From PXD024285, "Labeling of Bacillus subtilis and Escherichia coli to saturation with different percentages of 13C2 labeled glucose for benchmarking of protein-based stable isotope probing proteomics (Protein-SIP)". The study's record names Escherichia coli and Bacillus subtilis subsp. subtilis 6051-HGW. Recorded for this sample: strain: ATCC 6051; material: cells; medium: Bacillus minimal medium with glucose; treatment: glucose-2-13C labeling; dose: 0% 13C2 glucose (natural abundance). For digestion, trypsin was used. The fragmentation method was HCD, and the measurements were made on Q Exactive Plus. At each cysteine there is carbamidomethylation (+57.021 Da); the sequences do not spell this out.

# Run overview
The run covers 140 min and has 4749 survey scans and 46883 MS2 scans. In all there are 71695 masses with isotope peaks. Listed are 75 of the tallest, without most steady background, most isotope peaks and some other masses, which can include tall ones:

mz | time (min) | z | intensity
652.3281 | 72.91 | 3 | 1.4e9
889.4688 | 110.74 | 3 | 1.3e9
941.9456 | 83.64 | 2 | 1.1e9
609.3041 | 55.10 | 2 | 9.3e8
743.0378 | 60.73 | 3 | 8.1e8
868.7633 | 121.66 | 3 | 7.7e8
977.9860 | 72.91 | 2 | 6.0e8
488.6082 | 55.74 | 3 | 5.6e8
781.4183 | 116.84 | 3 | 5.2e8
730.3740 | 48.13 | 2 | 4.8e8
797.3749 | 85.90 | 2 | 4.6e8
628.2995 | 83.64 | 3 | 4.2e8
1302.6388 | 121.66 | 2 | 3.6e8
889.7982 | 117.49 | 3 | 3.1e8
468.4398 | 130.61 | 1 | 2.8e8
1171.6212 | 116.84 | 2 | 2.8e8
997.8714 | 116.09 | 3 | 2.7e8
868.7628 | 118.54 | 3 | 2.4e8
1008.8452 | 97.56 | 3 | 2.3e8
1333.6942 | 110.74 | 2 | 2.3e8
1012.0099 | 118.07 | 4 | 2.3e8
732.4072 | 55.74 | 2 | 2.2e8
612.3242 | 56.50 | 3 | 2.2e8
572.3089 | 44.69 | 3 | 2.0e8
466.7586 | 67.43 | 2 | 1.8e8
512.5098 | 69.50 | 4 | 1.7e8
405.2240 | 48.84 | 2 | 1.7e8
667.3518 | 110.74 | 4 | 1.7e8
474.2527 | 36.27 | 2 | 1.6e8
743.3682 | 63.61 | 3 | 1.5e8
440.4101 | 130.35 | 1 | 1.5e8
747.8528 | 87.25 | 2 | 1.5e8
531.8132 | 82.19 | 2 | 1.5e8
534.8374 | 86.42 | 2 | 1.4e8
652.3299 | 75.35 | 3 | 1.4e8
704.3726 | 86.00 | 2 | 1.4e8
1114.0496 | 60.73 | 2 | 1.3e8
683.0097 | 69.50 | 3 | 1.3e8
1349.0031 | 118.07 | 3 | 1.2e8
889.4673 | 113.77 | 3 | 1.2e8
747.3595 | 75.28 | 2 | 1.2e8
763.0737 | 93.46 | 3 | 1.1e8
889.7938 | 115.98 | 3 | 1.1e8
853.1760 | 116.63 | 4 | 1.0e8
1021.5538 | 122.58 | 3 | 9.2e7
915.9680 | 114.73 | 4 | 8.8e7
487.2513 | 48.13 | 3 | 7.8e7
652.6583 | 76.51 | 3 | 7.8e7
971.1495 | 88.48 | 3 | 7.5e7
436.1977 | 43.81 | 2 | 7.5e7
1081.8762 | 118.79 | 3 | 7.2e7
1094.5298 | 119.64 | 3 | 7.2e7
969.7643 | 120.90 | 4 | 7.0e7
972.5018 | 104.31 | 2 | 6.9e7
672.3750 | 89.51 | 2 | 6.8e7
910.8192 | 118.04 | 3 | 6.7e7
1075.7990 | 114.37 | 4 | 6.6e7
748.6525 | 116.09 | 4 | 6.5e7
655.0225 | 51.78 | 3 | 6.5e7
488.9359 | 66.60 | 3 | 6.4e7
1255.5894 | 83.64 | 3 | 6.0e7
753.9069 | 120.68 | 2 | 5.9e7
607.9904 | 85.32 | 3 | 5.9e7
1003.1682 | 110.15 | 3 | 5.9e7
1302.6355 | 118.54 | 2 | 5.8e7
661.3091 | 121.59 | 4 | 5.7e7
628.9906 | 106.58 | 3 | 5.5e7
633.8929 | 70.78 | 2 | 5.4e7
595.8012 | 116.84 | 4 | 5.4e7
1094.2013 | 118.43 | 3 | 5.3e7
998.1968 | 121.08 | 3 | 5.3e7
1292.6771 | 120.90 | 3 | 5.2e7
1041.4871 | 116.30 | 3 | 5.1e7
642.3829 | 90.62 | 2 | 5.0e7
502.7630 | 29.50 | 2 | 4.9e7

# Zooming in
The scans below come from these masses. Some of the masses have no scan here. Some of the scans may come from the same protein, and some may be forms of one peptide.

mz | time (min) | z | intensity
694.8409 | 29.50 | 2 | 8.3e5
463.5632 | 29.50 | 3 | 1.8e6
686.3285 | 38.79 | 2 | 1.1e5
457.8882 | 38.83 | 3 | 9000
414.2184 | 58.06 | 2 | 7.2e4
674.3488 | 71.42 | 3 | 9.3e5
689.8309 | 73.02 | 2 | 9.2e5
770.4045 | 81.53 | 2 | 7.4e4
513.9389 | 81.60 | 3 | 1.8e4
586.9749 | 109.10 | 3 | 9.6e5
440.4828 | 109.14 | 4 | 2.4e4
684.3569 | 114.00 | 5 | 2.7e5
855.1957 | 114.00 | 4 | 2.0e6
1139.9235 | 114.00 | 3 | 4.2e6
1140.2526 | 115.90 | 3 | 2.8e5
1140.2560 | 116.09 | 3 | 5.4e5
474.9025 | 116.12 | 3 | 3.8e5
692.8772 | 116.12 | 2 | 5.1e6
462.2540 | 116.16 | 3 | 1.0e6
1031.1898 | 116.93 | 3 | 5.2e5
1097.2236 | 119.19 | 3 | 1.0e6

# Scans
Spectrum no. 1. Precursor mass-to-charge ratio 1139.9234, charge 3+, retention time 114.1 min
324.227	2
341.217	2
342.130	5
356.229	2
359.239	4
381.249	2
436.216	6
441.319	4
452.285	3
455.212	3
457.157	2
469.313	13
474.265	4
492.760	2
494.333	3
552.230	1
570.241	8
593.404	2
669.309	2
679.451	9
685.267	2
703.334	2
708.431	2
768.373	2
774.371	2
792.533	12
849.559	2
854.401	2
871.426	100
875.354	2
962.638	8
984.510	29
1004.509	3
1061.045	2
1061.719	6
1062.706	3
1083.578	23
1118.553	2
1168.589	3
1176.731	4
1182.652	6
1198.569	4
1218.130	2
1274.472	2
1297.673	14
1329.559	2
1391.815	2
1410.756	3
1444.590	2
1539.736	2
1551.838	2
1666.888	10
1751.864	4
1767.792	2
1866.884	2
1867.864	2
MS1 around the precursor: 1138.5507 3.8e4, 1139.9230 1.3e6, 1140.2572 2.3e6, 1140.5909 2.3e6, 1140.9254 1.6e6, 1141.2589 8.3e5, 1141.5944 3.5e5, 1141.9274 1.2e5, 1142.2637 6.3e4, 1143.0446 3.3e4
Rank 1: KLNIPIIGIVDTNCDPDEIDVVIPANDDAIR 99%
Interpreted peaks:
* 871.426 = y8
* 984.510 = y9
* 1083.578 = y10
* 1297.673 = y12
* 469.313 = b4
* 792.533 = b7
* 1666.888 = b15
* 679.451 = b6
* 570.241 = internal-PDEID
* 962.638 = b9
* 1061.719 = b10
* 436.216 = y8 2+
* 1182.652 = y11
* 342.130 = internal-PDE
* 359.239 = y3
* 474.265 = y4
* 441.319 = a4
* 1751.864 = y16
* 1176.731 = b11
* 1410.756 = y13
* 452.285 = b4-NH3
* 1004.509 = b18 2+
* 494.333 = internal-PIIGI
* 455.212 = internal-PDEI
* 849.559 = b8
* 1551.838 = b14
* 324.227 = internal-IPI
* 669.309 = internal-PDEIDV
* 381.249 = internal-PIIG
* 703.334 = y6
* 1391.815 = b13
* 492.760 = y9 2+
* 593.404 = internal-PIIGIV
* 457.157 = internal-DPDE
* 774.371 = y7
* 854.401 = y8-NH3
* 1118.553 = b20 2+
* 1866.884 = y17
* 1061.045 = b19 2+
* 341.217 = internal-LNI
* 356.229 = b3

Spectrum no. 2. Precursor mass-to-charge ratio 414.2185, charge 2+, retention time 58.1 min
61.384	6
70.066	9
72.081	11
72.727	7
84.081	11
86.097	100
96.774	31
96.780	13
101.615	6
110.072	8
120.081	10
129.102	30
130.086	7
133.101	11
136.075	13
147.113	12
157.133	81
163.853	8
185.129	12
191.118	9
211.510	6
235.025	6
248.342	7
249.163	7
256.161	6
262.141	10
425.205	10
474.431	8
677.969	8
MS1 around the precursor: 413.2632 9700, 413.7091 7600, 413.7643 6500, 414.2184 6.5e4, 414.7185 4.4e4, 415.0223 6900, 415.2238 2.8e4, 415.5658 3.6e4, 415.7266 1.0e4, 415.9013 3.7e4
Rank 1: ALAFYDK 98%
Interpreted peaks:
* 86.097 = immonium L/I
* 157.133 = a2
* 129.102 = y1-H2O
* 136.075 = immonium Y
* 147.113 = y1
* 185.129 = b2
* 84.081 = immonium K-NH3
* 262.141 = y2
* 120.081 = immonium F
* 425.205 = y3
* 130.086 = y1-NH3

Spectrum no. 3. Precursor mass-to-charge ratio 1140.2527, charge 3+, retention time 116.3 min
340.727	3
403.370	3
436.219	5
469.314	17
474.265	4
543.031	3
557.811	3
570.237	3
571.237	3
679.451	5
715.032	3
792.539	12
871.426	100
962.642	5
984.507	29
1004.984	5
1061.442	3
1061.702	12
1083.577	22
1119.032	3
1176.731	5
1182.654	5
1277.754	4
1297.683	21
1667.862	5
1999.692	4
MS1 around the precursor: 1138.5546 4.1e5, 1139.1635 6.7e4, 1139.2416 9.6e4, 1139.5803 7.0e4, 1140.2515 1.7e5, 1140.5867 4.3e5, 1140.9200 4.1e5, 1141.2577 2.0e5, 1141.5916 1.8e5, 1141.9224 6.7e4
Relative to scan 1, this peptide measures about 0.99 Da heavier. Recurring here: that scan's b11, y4, y8, y8 2+, y9, y10, y11 and y12. Shifted by that mass, divided by the ion's charge: scan 1's b15 to 1667.862, b18 2+ to 1004.984, b20 2+ to 1119.032.
Rank 1: KLNIPIIGIVDTN(deam)CDPDEIDVVIPANDDAIR 85%
Interpreted peaks:
* 871.426 = y8
* 984.507 = y9
* 1083.577 = y10
* 1297.683 = y12
* 469.314 = b4
* 792.539 = b7
* 1061.702 = b10
* 1182.654 = y11
* 436.219 = y8 2+
* 962.642 = b9
* 1667.862 = b15
* 679.451 = b6
* 1176.731 = b11
* 1004.984 = b18 2+
* 474.265 = y4
* 1119.032 = b20 2+
* 570.237 = internal-PDEID

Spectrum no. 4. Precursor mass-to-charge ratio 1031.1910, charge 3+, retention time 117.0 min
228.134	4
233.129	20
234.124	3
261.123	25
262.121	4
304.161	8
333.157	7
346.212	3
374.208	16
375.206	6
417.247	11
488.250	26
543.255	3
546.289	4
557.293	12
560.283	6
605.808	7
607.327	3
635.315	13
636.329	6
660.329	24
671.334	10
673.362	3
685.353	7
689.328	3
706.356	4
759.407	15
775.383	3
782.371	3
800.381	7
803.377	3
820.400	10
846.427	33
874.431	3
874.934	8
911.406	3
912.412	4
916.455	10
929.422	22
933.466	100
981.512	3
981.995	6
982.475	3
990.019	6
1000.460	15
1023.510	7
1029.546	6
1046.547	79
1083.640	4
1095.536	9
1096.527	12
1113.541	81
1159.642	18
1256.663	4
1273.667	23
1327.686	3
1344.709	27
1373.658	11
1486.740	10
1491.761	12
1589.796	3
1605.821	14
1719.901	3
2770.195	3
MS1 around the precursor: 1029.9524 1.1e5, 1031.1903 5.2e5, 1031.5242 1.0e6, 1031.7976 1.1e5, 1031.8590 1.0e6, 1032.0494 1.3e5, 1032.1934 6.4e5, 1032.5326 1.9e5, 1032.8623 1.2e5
Rank 1: AIEENKEDAIPYINFANLLSSVNELER 95%
Interpreted peaks:
* 933.466 = y8
* 1113.541 = b10
* 1046.547 = y9
* 846.427 = y7
* 1344.709 = y12
* 488.250 = internal-PYIN
* 261.123 = internal-PY
* 660.329 = y5
* 1273.667 = y11
* 929.422 = b8
* 233.129 = internal-PY-CO
* 1159.642 = y10
* 374.208 = internal-IPY
* 759.407 = y6
* 1000.460 = b9
* 1605.821 = y14
* 635.315 = internal-PYINF
* 1096.527 = b10-NH3
* 1491.761 = y13
* 417.247 = y3
* 1373.658 = b12
* 1486.740 = b13
* 1095.536 = b10-H2O
* 304.161 = y2
* 1023.510 = b18 2+
* 605.808 = b11 2+
* 685.353 = b6
* 333.157 = internal-NFA
* 990.019 = y17 2+
* 375.206 = internal-INF
* 706.356 = internal-PYINFA
* 1256.663 = y11-NH3
* 546.289 = y4
* 228.134 = internal-IN
* 1327.686 = y12-NH3
* 874.431 = b15 2+
* 981.512 = y17-NH3 2+
* 911.406 = b8-H2O

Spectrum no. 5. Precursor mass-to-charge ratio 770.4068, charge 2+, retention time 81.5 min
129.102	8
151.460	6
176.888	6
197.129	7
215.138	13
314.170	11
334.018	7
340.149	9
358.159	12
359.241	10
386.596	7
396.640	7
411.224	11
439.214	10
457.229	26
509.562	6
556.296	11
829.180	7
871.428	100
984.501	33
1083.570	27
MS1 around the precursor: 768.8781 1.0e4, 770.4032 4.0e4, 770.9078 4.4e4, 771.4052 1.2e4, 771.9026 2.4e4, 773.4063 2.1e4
Relative to scan 1, this peptide measures about 1877.95 Da lighter. Shared peaks include scan 1's y3, y8, y9 and y10.
Rank 1: EIDVVIPANDDAIR 90%
Interpreted peaks:
* 871.428 = y8
* 984.501 = y9
* 1083.570 = y10
* 457.229 = b4
* 215.138 = a2
* 358.159 = b3
* 314.170 = internal-DVV
* 556.296 = b5
* 359.241 = y3
* 439.214 = b4-H2O
* 340.149 = b3-H2O

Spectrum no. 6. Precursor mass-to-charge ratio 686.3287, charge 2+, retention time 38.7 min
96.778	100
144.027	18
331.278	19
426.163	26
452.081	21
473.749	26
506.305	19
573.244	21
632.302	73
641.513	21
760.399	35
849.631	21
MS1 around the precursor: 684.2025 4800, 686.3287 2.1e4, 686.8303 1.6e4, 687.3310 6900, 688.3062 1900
Rank 1: (pyro)-QAQDSVKEEAQR 90%
Interpreted peaks:
* 632.302 = y5
* 760.399 = y6
* 473.749 = y8 2+
* 426.163 = b4

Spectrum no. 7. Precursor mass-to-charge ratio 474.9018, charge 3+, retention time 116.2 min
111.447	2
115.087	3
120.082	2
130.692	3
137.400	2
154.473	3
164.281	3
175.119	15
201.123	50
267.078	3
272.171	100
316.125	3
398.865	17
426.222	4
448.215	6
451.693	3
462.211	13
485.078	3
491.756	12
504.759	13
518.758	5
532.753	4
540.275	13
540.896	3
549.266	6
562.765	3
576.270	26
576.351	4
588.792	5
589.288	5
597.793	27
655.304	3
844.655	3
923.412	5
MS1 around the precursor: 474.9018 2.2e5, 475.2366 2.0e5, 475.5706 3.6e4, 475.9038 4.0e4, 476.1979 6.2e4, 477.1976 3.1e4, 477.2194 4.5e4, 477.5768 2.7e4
Rank 1: DLPDALFIIDPR with a calcium ion in place of two protons (+37.947 Da) (unlocalised) 30%
Interpreted peaks:
* 272.171 = y2
* 201.123 = a2
* 597.793 = y10 2+
* 398.865 = y10 3+
* 175.119 = y1
* 549.266 = y9 2+
* 589.288 = y10-NH3 2+
* 588.792 = y10-H2O 2+
* 923.412 = b8
* 120.082 = immonium F

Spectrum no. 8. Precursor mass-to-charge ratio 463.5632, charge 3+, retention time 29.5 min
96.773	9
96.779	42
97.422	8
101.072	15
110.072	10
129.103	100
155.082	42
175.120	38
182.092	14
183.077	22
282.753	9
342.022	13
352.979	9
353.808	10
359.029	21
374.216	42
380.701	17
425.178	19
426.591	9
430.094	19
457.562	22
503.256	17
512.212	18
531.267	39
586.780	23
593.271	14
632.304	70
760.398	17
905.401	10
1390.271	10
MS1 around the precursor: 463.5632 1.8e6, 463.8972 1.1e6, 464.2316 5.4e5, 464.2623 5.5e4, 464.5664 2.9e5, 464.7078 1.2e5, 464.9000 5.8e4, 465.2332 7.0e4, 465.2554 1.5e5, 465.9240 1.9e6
Rank 1: QAQDSVKEEAQR 99%
Interpreted peaks:
* 632.304 = y5
* 374.216 = y3
* 531.267 = y9 2+
* 175.120 = y1
* 586.780 = y10-NH3 2+
* 457.562 = p-H2O 3+
* 183.077 = b2-NH3
* 425.178 = b4-H2O
* 512.212 = b5-H2O
* 380.701 = y6 2+
* 760.398 = y6
* 503.256 = y4
* 101.072 = a1
* 182.092 = b2-H2O

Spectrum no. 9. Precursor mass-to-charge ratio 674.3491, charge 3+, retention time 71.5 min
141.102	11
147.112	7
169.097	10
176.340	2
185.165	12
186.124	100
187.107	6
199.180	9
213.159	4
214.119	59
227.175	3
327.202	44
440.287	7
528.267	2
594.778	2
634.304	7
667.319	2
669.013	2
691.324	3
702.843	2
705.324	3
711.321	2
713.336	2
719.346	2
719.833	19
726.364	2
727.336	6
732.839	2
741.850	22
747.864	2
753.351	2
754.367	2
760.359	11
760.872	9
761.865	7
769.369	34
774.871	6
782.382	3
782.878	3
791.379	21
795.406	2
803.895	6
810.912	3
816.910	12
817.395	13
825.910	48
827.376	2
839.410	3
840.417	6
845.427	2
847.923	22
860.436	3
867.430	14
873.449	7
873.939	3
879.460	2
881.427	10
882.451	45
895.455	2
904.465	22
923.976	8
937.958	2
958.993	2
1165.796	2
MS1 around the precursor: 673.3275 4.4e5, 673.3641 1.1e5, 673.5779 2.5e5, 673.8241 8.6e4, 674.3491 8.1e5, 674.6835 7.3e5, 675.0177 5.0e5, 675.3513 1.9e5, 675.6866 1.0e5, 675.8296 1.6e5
Rank 1: TRLIQDDVNETAYNQIK 75%
Interpreted peaks:
* 186.124 = b3 2+
* 214.119 = internal-VN
* 825.910 = y14 2+
* 882.451 = y15 2+
* 769.369 = y13 2+
* 817.395 = b14 2+
* 816.910 = y14-H2O 2+
* 760.359 = b13 2+
* 881.427 = b15 2+
* 199.180 = internal-LI-CO
* 873.449 = y15-H2O 2+
* 147.112 = y1
* 705.324 = y12 2+
* 873.939 = y15-NH3 2+
* 227.175 = internal-LI
* 937.958 = b16 2+
* 528.267 = b9 2+

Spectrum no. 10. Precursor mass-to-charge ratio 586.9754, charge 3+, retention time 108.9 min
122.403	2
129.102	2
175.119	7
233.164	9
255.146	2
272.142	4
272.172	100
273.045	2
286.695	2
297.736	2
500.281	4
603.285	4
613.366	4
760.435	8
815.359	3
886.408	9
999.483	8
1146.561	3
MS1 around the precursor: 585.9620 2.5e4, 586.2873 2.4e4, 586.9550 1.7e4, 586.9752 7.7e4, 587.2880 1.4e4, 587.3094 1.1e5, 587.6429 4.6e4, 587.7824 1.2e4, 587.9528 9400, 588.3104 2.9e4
Rank 1: DMKDLPDALFIIDPR 99%
Interpreted peaks:
* 272.172 = y2
* 999.483 = b9
* 760.435 = y6
* 175.119 = y1
* 613.366 = y5
* 603.285 = b5
* 500.281 = y4
* 815.359 = b7
* 1146.561 = b10
* 255.146 = y2-NH3

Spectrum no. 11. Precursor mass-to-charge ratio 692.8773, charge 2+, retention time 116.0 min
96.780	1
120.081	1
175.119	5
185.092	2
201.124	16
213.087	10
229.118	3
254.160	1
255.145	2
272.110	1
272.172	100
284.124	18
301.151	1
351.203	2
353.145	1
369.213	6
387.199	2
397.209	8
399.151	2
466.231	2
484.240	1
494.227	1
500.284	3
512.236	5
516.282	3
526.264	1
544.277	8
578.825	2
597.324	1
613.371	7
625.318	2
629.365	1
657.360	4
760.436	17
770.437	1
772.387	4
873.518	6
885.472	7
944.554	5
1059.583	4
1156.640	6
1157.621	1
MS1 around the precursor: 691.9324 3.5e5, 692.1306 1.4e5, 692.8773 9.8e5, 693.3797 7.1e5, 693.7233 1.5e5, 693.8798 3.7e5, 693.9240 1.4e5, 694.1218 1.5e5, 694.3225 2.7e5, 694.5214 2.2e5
Compared with scan 10, the neutral mass is about 374.16 Da lighter. Shared peaks include that scan's y1, y2, y4, y5 and y6. Moved by the same mass: that scan's b5 to 229.118 (b2 here), b9 to 625.318 (b6 here), b10 to 772.387 (b7 here).
Rank 1: DLPDALFIIDPR 99%
Interpreted peaks:
* 272.172 = y2
* 284.124 = internal-PDA
* 760.436 = y6
* 201.124 = a2
* 213.087 = internal-PD
* 397.209 = internal-LPDA
* 544.277 = internal-PDALF
* 613.371 = y5
* 885.472 = b8
* 873.518 = y7
* 1156.640 = y10
* 175.119 = y1
* 944.554 = y8
* 512.236 = b5
* 657.360 = internal-PDALFI
* 1059.583 = y9
* 772.387 = b7
* 229.118 = b2
* 500.284 = y4
* 185.092 = internal-PD-CO
* 578.825 = y10 2+
* 255.145 = y2-NH3
* 387.199 = y3
* 625.318 = b6
* 494.227 = b5-H2O
* 254.160 = y2-H2O
* 120.081 = immonium F
* 597.324 = a6
* 484.240 = a5

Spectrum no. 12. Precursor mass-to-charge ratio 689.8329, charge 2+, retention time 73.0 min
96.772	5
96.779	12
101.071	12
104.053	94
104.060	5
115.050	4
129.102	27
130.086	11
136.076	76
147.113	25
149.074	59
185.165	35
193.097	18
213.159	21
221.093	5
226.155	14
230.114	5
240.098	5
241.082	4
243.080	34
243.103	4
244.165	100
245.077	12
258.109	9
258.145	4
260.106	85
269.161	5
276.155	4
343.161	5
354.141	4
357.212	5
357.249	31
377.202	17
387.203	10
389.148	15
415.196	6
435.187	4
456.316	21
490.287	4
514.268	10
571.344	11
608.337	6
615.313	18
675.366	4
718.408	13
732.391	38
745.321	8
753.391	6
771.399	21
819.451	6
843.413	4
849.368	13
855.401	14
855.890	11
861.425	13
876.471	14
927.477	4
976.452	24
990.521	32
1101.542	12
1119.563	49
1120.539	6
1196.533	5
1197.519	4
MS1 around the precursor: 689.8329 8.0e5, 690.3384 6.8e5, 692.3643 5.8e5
Rank 1: MQENGTFDVLPK 90%
Interpreted peaks:
* 244.165 = y2
* 104.053 = immonium M
* 260.106 = b2
* 1119.563 = y10
* 243.080 = b2-NH3
* 990.521 = y9
* 357.249 = y3
* 129.102 = y1-H2O
* 147.113 = y1
* 456.316 = y4
* 615.313 = y11-H2O 2+
* 389.148 = b3
* 876.471 = y8
* 226.155 = y2-H2O
* 718.408 = y6
* 101.071 = immonium Q
* 571.344 = y5
* 130.086 = y1-NH3
* 258.109 = internal-QE
* 819.451 = y7
* 230.114 = internal-QE-CO
* 240.098 = internal-QE-H2O
Likely interfering peptide: LVGSPPGYVGYDEGGQLTEK (3+, m/z 689.34): b2 213.159, y2 276.155, b4 357.212, y3 377.202, y4 490.287, b7 608.337, y6 675.366, y7 732.391, b8 771.399, y8 861.425, y9 976.452, y11 1196.533

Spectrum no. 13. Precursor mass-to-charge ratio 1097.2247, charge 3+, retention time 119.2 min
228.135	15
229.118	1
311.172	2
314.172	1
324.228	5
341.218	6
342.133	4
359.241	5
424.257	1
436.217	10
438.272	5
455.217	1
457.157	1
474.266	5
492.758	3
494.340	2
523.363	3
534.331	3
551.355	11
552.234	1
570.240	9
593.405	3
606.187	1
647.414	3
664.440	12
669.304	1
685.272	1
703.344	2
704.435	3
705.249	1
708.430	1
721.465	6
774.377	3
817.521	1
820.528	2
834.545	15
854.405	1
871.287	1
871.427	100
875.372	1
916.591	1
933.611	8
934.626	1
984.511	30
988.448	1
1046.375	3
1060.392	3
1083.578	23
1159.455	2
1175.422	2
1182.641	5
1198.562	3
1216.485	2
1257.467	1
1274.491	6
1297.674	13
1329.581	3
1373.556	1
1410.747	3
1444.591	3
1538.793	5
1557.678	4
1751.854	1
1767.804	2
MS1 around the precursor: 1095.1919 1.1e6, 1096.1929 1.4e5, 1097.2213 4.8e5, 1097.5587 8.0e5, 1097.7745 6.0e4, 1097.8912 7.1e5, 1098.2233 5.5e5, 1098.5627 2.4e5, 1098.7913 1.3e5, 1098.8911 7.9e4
Against scan 1, this peptide measures about 128.10 Da lighter. Shared peaks include that scan's y8, y8 2+, y9, y9 2+, y10, y11, y12 and y13. Moved by the same mass: scan 1's b3 to 228.135 (b2 here), b4 to 341.218 (b3 here), b6 to 551.355 (b5 here), b7 to 664.440 (b6 here), b8 to 721.465 (b7 here).
Rank 1: LNIPIIGIVDTNCDPDEIDVVIPANDDAIR 98%
Interpreted peaks:
* 871.427 = y8
* 984.511 = y9
* 1083.578 = y10
* 228.135 = b2
* 834.545 = b8
* 1297.674 = y12
* 664.440 = b6
* 551.355 = b5
* 436.217 = y8 2+
* 570.240 = internal-PDEID
* 933.611 = b9
* 341.218 = b3
* 721.465 = b7
* 1538.793 = b14
* 359.241 = y3
* 1182.641 = y11
* 474.266 = y4
* 438.272 = b4
* 324.228 = internal-IPI
* 342.133 = internal-PDE
* 492.758 = y9 2+
* 534.331 = b5-NH3
* 774.377 = y7
* 523.363 = a5
* 593.405 = internal-PIIGIV
* 1410.747 = y13
* 647.414 = b6-NH3
* 704.435 = b7-NH3
* 703.344 = y6
* 817.521 = b8-NH3
* 457.157 = internal-DPDE
* 314.172 = internal-DVV
* 229.118 = internal-ID
* 916.591 = b9-NH3
* 455.217 = internal-PDEI
* 854.405 = y8-NH3

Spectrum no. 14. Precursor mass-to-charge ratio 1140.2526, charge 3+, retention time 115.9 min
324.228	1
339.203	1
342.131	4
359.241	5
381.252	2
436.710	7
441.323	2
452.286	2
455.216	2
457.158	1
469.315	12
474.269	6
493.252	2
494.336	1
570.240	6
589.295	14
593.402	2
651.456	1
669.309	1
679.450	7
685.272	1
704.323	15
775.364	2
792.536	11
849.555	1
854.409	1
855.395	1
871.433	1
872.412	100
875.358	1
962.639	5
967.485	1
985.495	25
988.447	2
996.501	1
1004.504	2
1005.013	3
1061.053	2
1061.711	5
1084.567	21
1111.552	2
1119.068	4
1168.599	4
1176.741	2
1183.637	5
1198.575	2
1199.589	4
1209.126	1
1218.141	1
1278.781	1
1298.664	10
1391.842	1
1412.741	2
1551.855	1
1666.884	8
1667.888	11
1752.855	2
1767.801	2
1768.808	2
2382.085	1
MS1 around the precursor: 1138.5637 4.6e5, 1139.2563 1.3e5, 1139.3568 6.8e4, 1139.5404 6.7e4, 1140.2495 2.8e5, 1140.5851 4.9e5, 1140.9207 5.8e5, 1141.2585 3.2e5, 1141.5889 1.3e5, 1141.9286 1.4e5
Same precursor as scan 3 and at about the same time. A modification may sit on another residue here, which would move the fragments between the two sites. Recurring here: that scan's b4, b6, b7, b9, b10, b11 and y4.
Rank 1: KLNIPIIGIVDTNCDPDEIDVVIPAN(deam)DDAIR 99%
Interpreted peaks:
* 872.412 = y8
* 985.495 = y9
* 1084.567 = y10
* 704.323 = y6
* 589.295 = y5
* 469.315 = b4
* 792.536 = b7
* 1667.888 = b15 M+1
* 1298.664 = y12
* 1666.884 = b15
* 679.450 = b6
* 436.710 = y8 2+
* 570.240 = internal-PDEID
* 474.269 = y4
* 1183.637 = y11
* 962.639 = b9
* 359.241 = y3
* 1061.711 = b10
* 342.131 = internal-PDE
* 1005.013 = b18 2+ M+1
* 1004.504 = b18 2+
* 1176.741 = b11
* 452.286 = b4-NH3
* 1752.855 = y16
* 493.252 = y9 2+
* 455.216 = internal-PDEI
* 775.364 = y7
* 593.402 = internal-PIIGIV
* 1061.053 = b19 2+
* 381.252 = internal-PIIG
* 854.409 = y8-H2O
* 1551.855 = b14
* 855.395 = y8-NH3
* 457.158 = internal-DPDE
* 1209.126 = b22-NH3 2+
* 1391.842 = b13
* 967.485 = y9-H2O
* 849.555 = b8
* 324.228 = internal-IPI
* 339.203 = b3-NH3
* 651.456 = a6
* 669.309 = internal-PDEIDV
* 494.336 = internal-PIIGI

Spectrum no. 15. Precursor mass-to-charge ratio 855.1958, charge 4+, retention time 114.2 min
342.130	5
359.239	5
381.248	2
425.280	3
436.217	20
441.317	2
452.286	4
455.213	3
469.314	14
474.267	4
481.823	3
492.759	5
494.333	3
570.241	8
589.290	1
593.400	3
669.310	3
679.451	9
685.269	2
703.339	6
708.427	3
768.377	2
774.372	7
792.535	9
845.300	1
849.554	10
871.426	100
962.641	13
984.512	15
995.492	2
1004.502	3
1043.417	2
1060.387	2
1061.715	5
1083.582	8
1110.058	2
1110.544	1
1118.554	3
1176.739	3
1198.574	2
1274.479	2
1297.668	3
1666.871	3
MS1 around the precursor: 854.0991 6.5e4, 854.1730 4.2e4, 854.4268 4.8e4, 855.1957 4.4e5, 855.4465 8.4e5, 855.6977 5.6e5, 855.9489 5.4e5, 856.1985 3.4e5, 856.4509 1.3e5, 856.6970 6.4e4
The same neutral mass as scan 1, in a different charge state and at about the same time. Recurring here: scan 1's y6, y7, y8, y8 2+, y9, y9 2+, y10 and y12.
Rank 1: KLNIPIIGIVDTNCDPDEIDVVIPANDDAIR 99%
Interpreted peaks:
* 871.426 = y8
* 436.217 = y8 2+
* 984.512 = y9
* 469.314 = b4
* 962.641 = b9
* 849.554 = b8
* 792.535 = b7
* 679.451 = b6
* 570.241 = internal-PDEID
* 1083.582 = y10
* 774.372 = y7
* 703.339 = y6
* 359.239 = y3
* 342.130 = internal-PDE
* 1061.715 = b10
* 492.759 = y9 2+
* 474.267 = y4
* 452.286 = b4-NH3
* 1176.739 = b11
* 1297.668 = y12
* 1666.871 = b15
* 1118.554 = b20 2+
* 481.823 = b9 2+
* 494.333 = internal-PIIGI
* 455.213 = internal-PDEI
* 669.310 = internal-PDEIDV
* 1004.502 = b18 2+
* 425.280 = b8 2+
* 593.400 = internal-PIIGIV
* 441.317 = a4
* 995.492 = b18-H2O 2+
* 381.248 = internal-PIIG
* 1110.058 = b20-NH3 2+
* 589.290 = y5

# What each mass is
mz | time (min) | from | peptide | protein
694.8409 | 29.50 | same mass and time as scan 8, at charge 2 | QAQDSVKEEAQR | rpsB
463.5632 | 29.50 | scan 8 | QAQDSVKEEAQR | rpsB
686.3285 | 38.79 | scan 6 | (pyro)-QAQDSVKEEAQR | rpsB
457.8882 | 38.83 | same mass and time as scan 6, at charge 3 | (pyro)-QAQDSVKEEAQR | rpsB
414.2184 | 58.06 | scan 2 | ALAFYDK | yrrB
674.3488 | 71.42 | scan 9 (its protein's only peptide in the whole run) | TRLIQDDVNETAYNQIK (uncertain) | eutB, if the peptide is right (rests on one peptide)
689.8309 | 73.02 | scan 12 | MQENGTFDVLPK | rpsB
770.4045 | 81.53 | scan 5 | EIDVVIPANDDAIR | rpsB
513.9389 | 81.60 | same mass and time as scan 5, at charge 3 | EIDVVIPANDDAIR | rpsB
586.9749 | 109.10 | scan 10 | DMKDLPDALFIIDPR | rpsB
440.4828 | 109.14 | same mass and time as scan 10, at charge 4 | DMKDLPDALFIIDPR | rpsB
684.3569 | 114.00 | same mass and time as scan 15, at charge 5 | KLNIPIIGIVDTNCDPDEIDVVIPANDDAIR | rpsB
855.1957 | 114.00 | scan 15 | KLNIPIIGIVDTNCDPDEIDVVIPANDDAIR | rpsB
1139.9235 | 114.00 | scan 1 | KLNIPIIGIVDTNCDPDEIDVVIPANDDAIR | rpsB
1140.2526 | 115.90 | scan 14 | KLNIPIIGIVDTNCDPDEIDVVIPAN(deam)DDAIR | rpsB
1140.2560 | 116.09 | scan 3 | KLNIPIIGIVDTN(deam)CDPDEIDVVIPANDDAIR | rpsB
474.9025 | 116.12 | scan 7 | DLPDALFIIDPR and a calcium ion in place of two protons (+37.947 Da), position not fixed by the fragments (only a guess) | rpsB, if the peptide is right
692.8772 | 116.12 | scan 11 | DLPDALFIIDPR | rpsB
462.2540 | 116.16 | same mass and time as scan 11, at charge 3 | DLPDALFIIDPR | rpsB
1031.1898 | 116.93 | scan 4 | AIEENKEDAIPYINFANLLSSVNELER | yrrB
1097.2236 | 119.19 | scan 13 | LNIPIIGIVDTNCDPDEIDVVIPANDDAIR | rpsB

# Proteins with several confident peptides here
- Scans 1, 3, 5, 6, 8, 10, 11, 12, 13, 14 and 15: 7 peptides of Small ribosomal subunit protein uS2 (rpsB, P21464). These scans cover residues 75-86, 120-131, 153-167 and 178-208 of its 246 residues. Scan 7 may belong here too.
- Scans 2 and 4: 2 peptides of TPR repeat-containing protein YrrB (yrrB, O34452). These scans cover residues 16-49 of its 206 residues.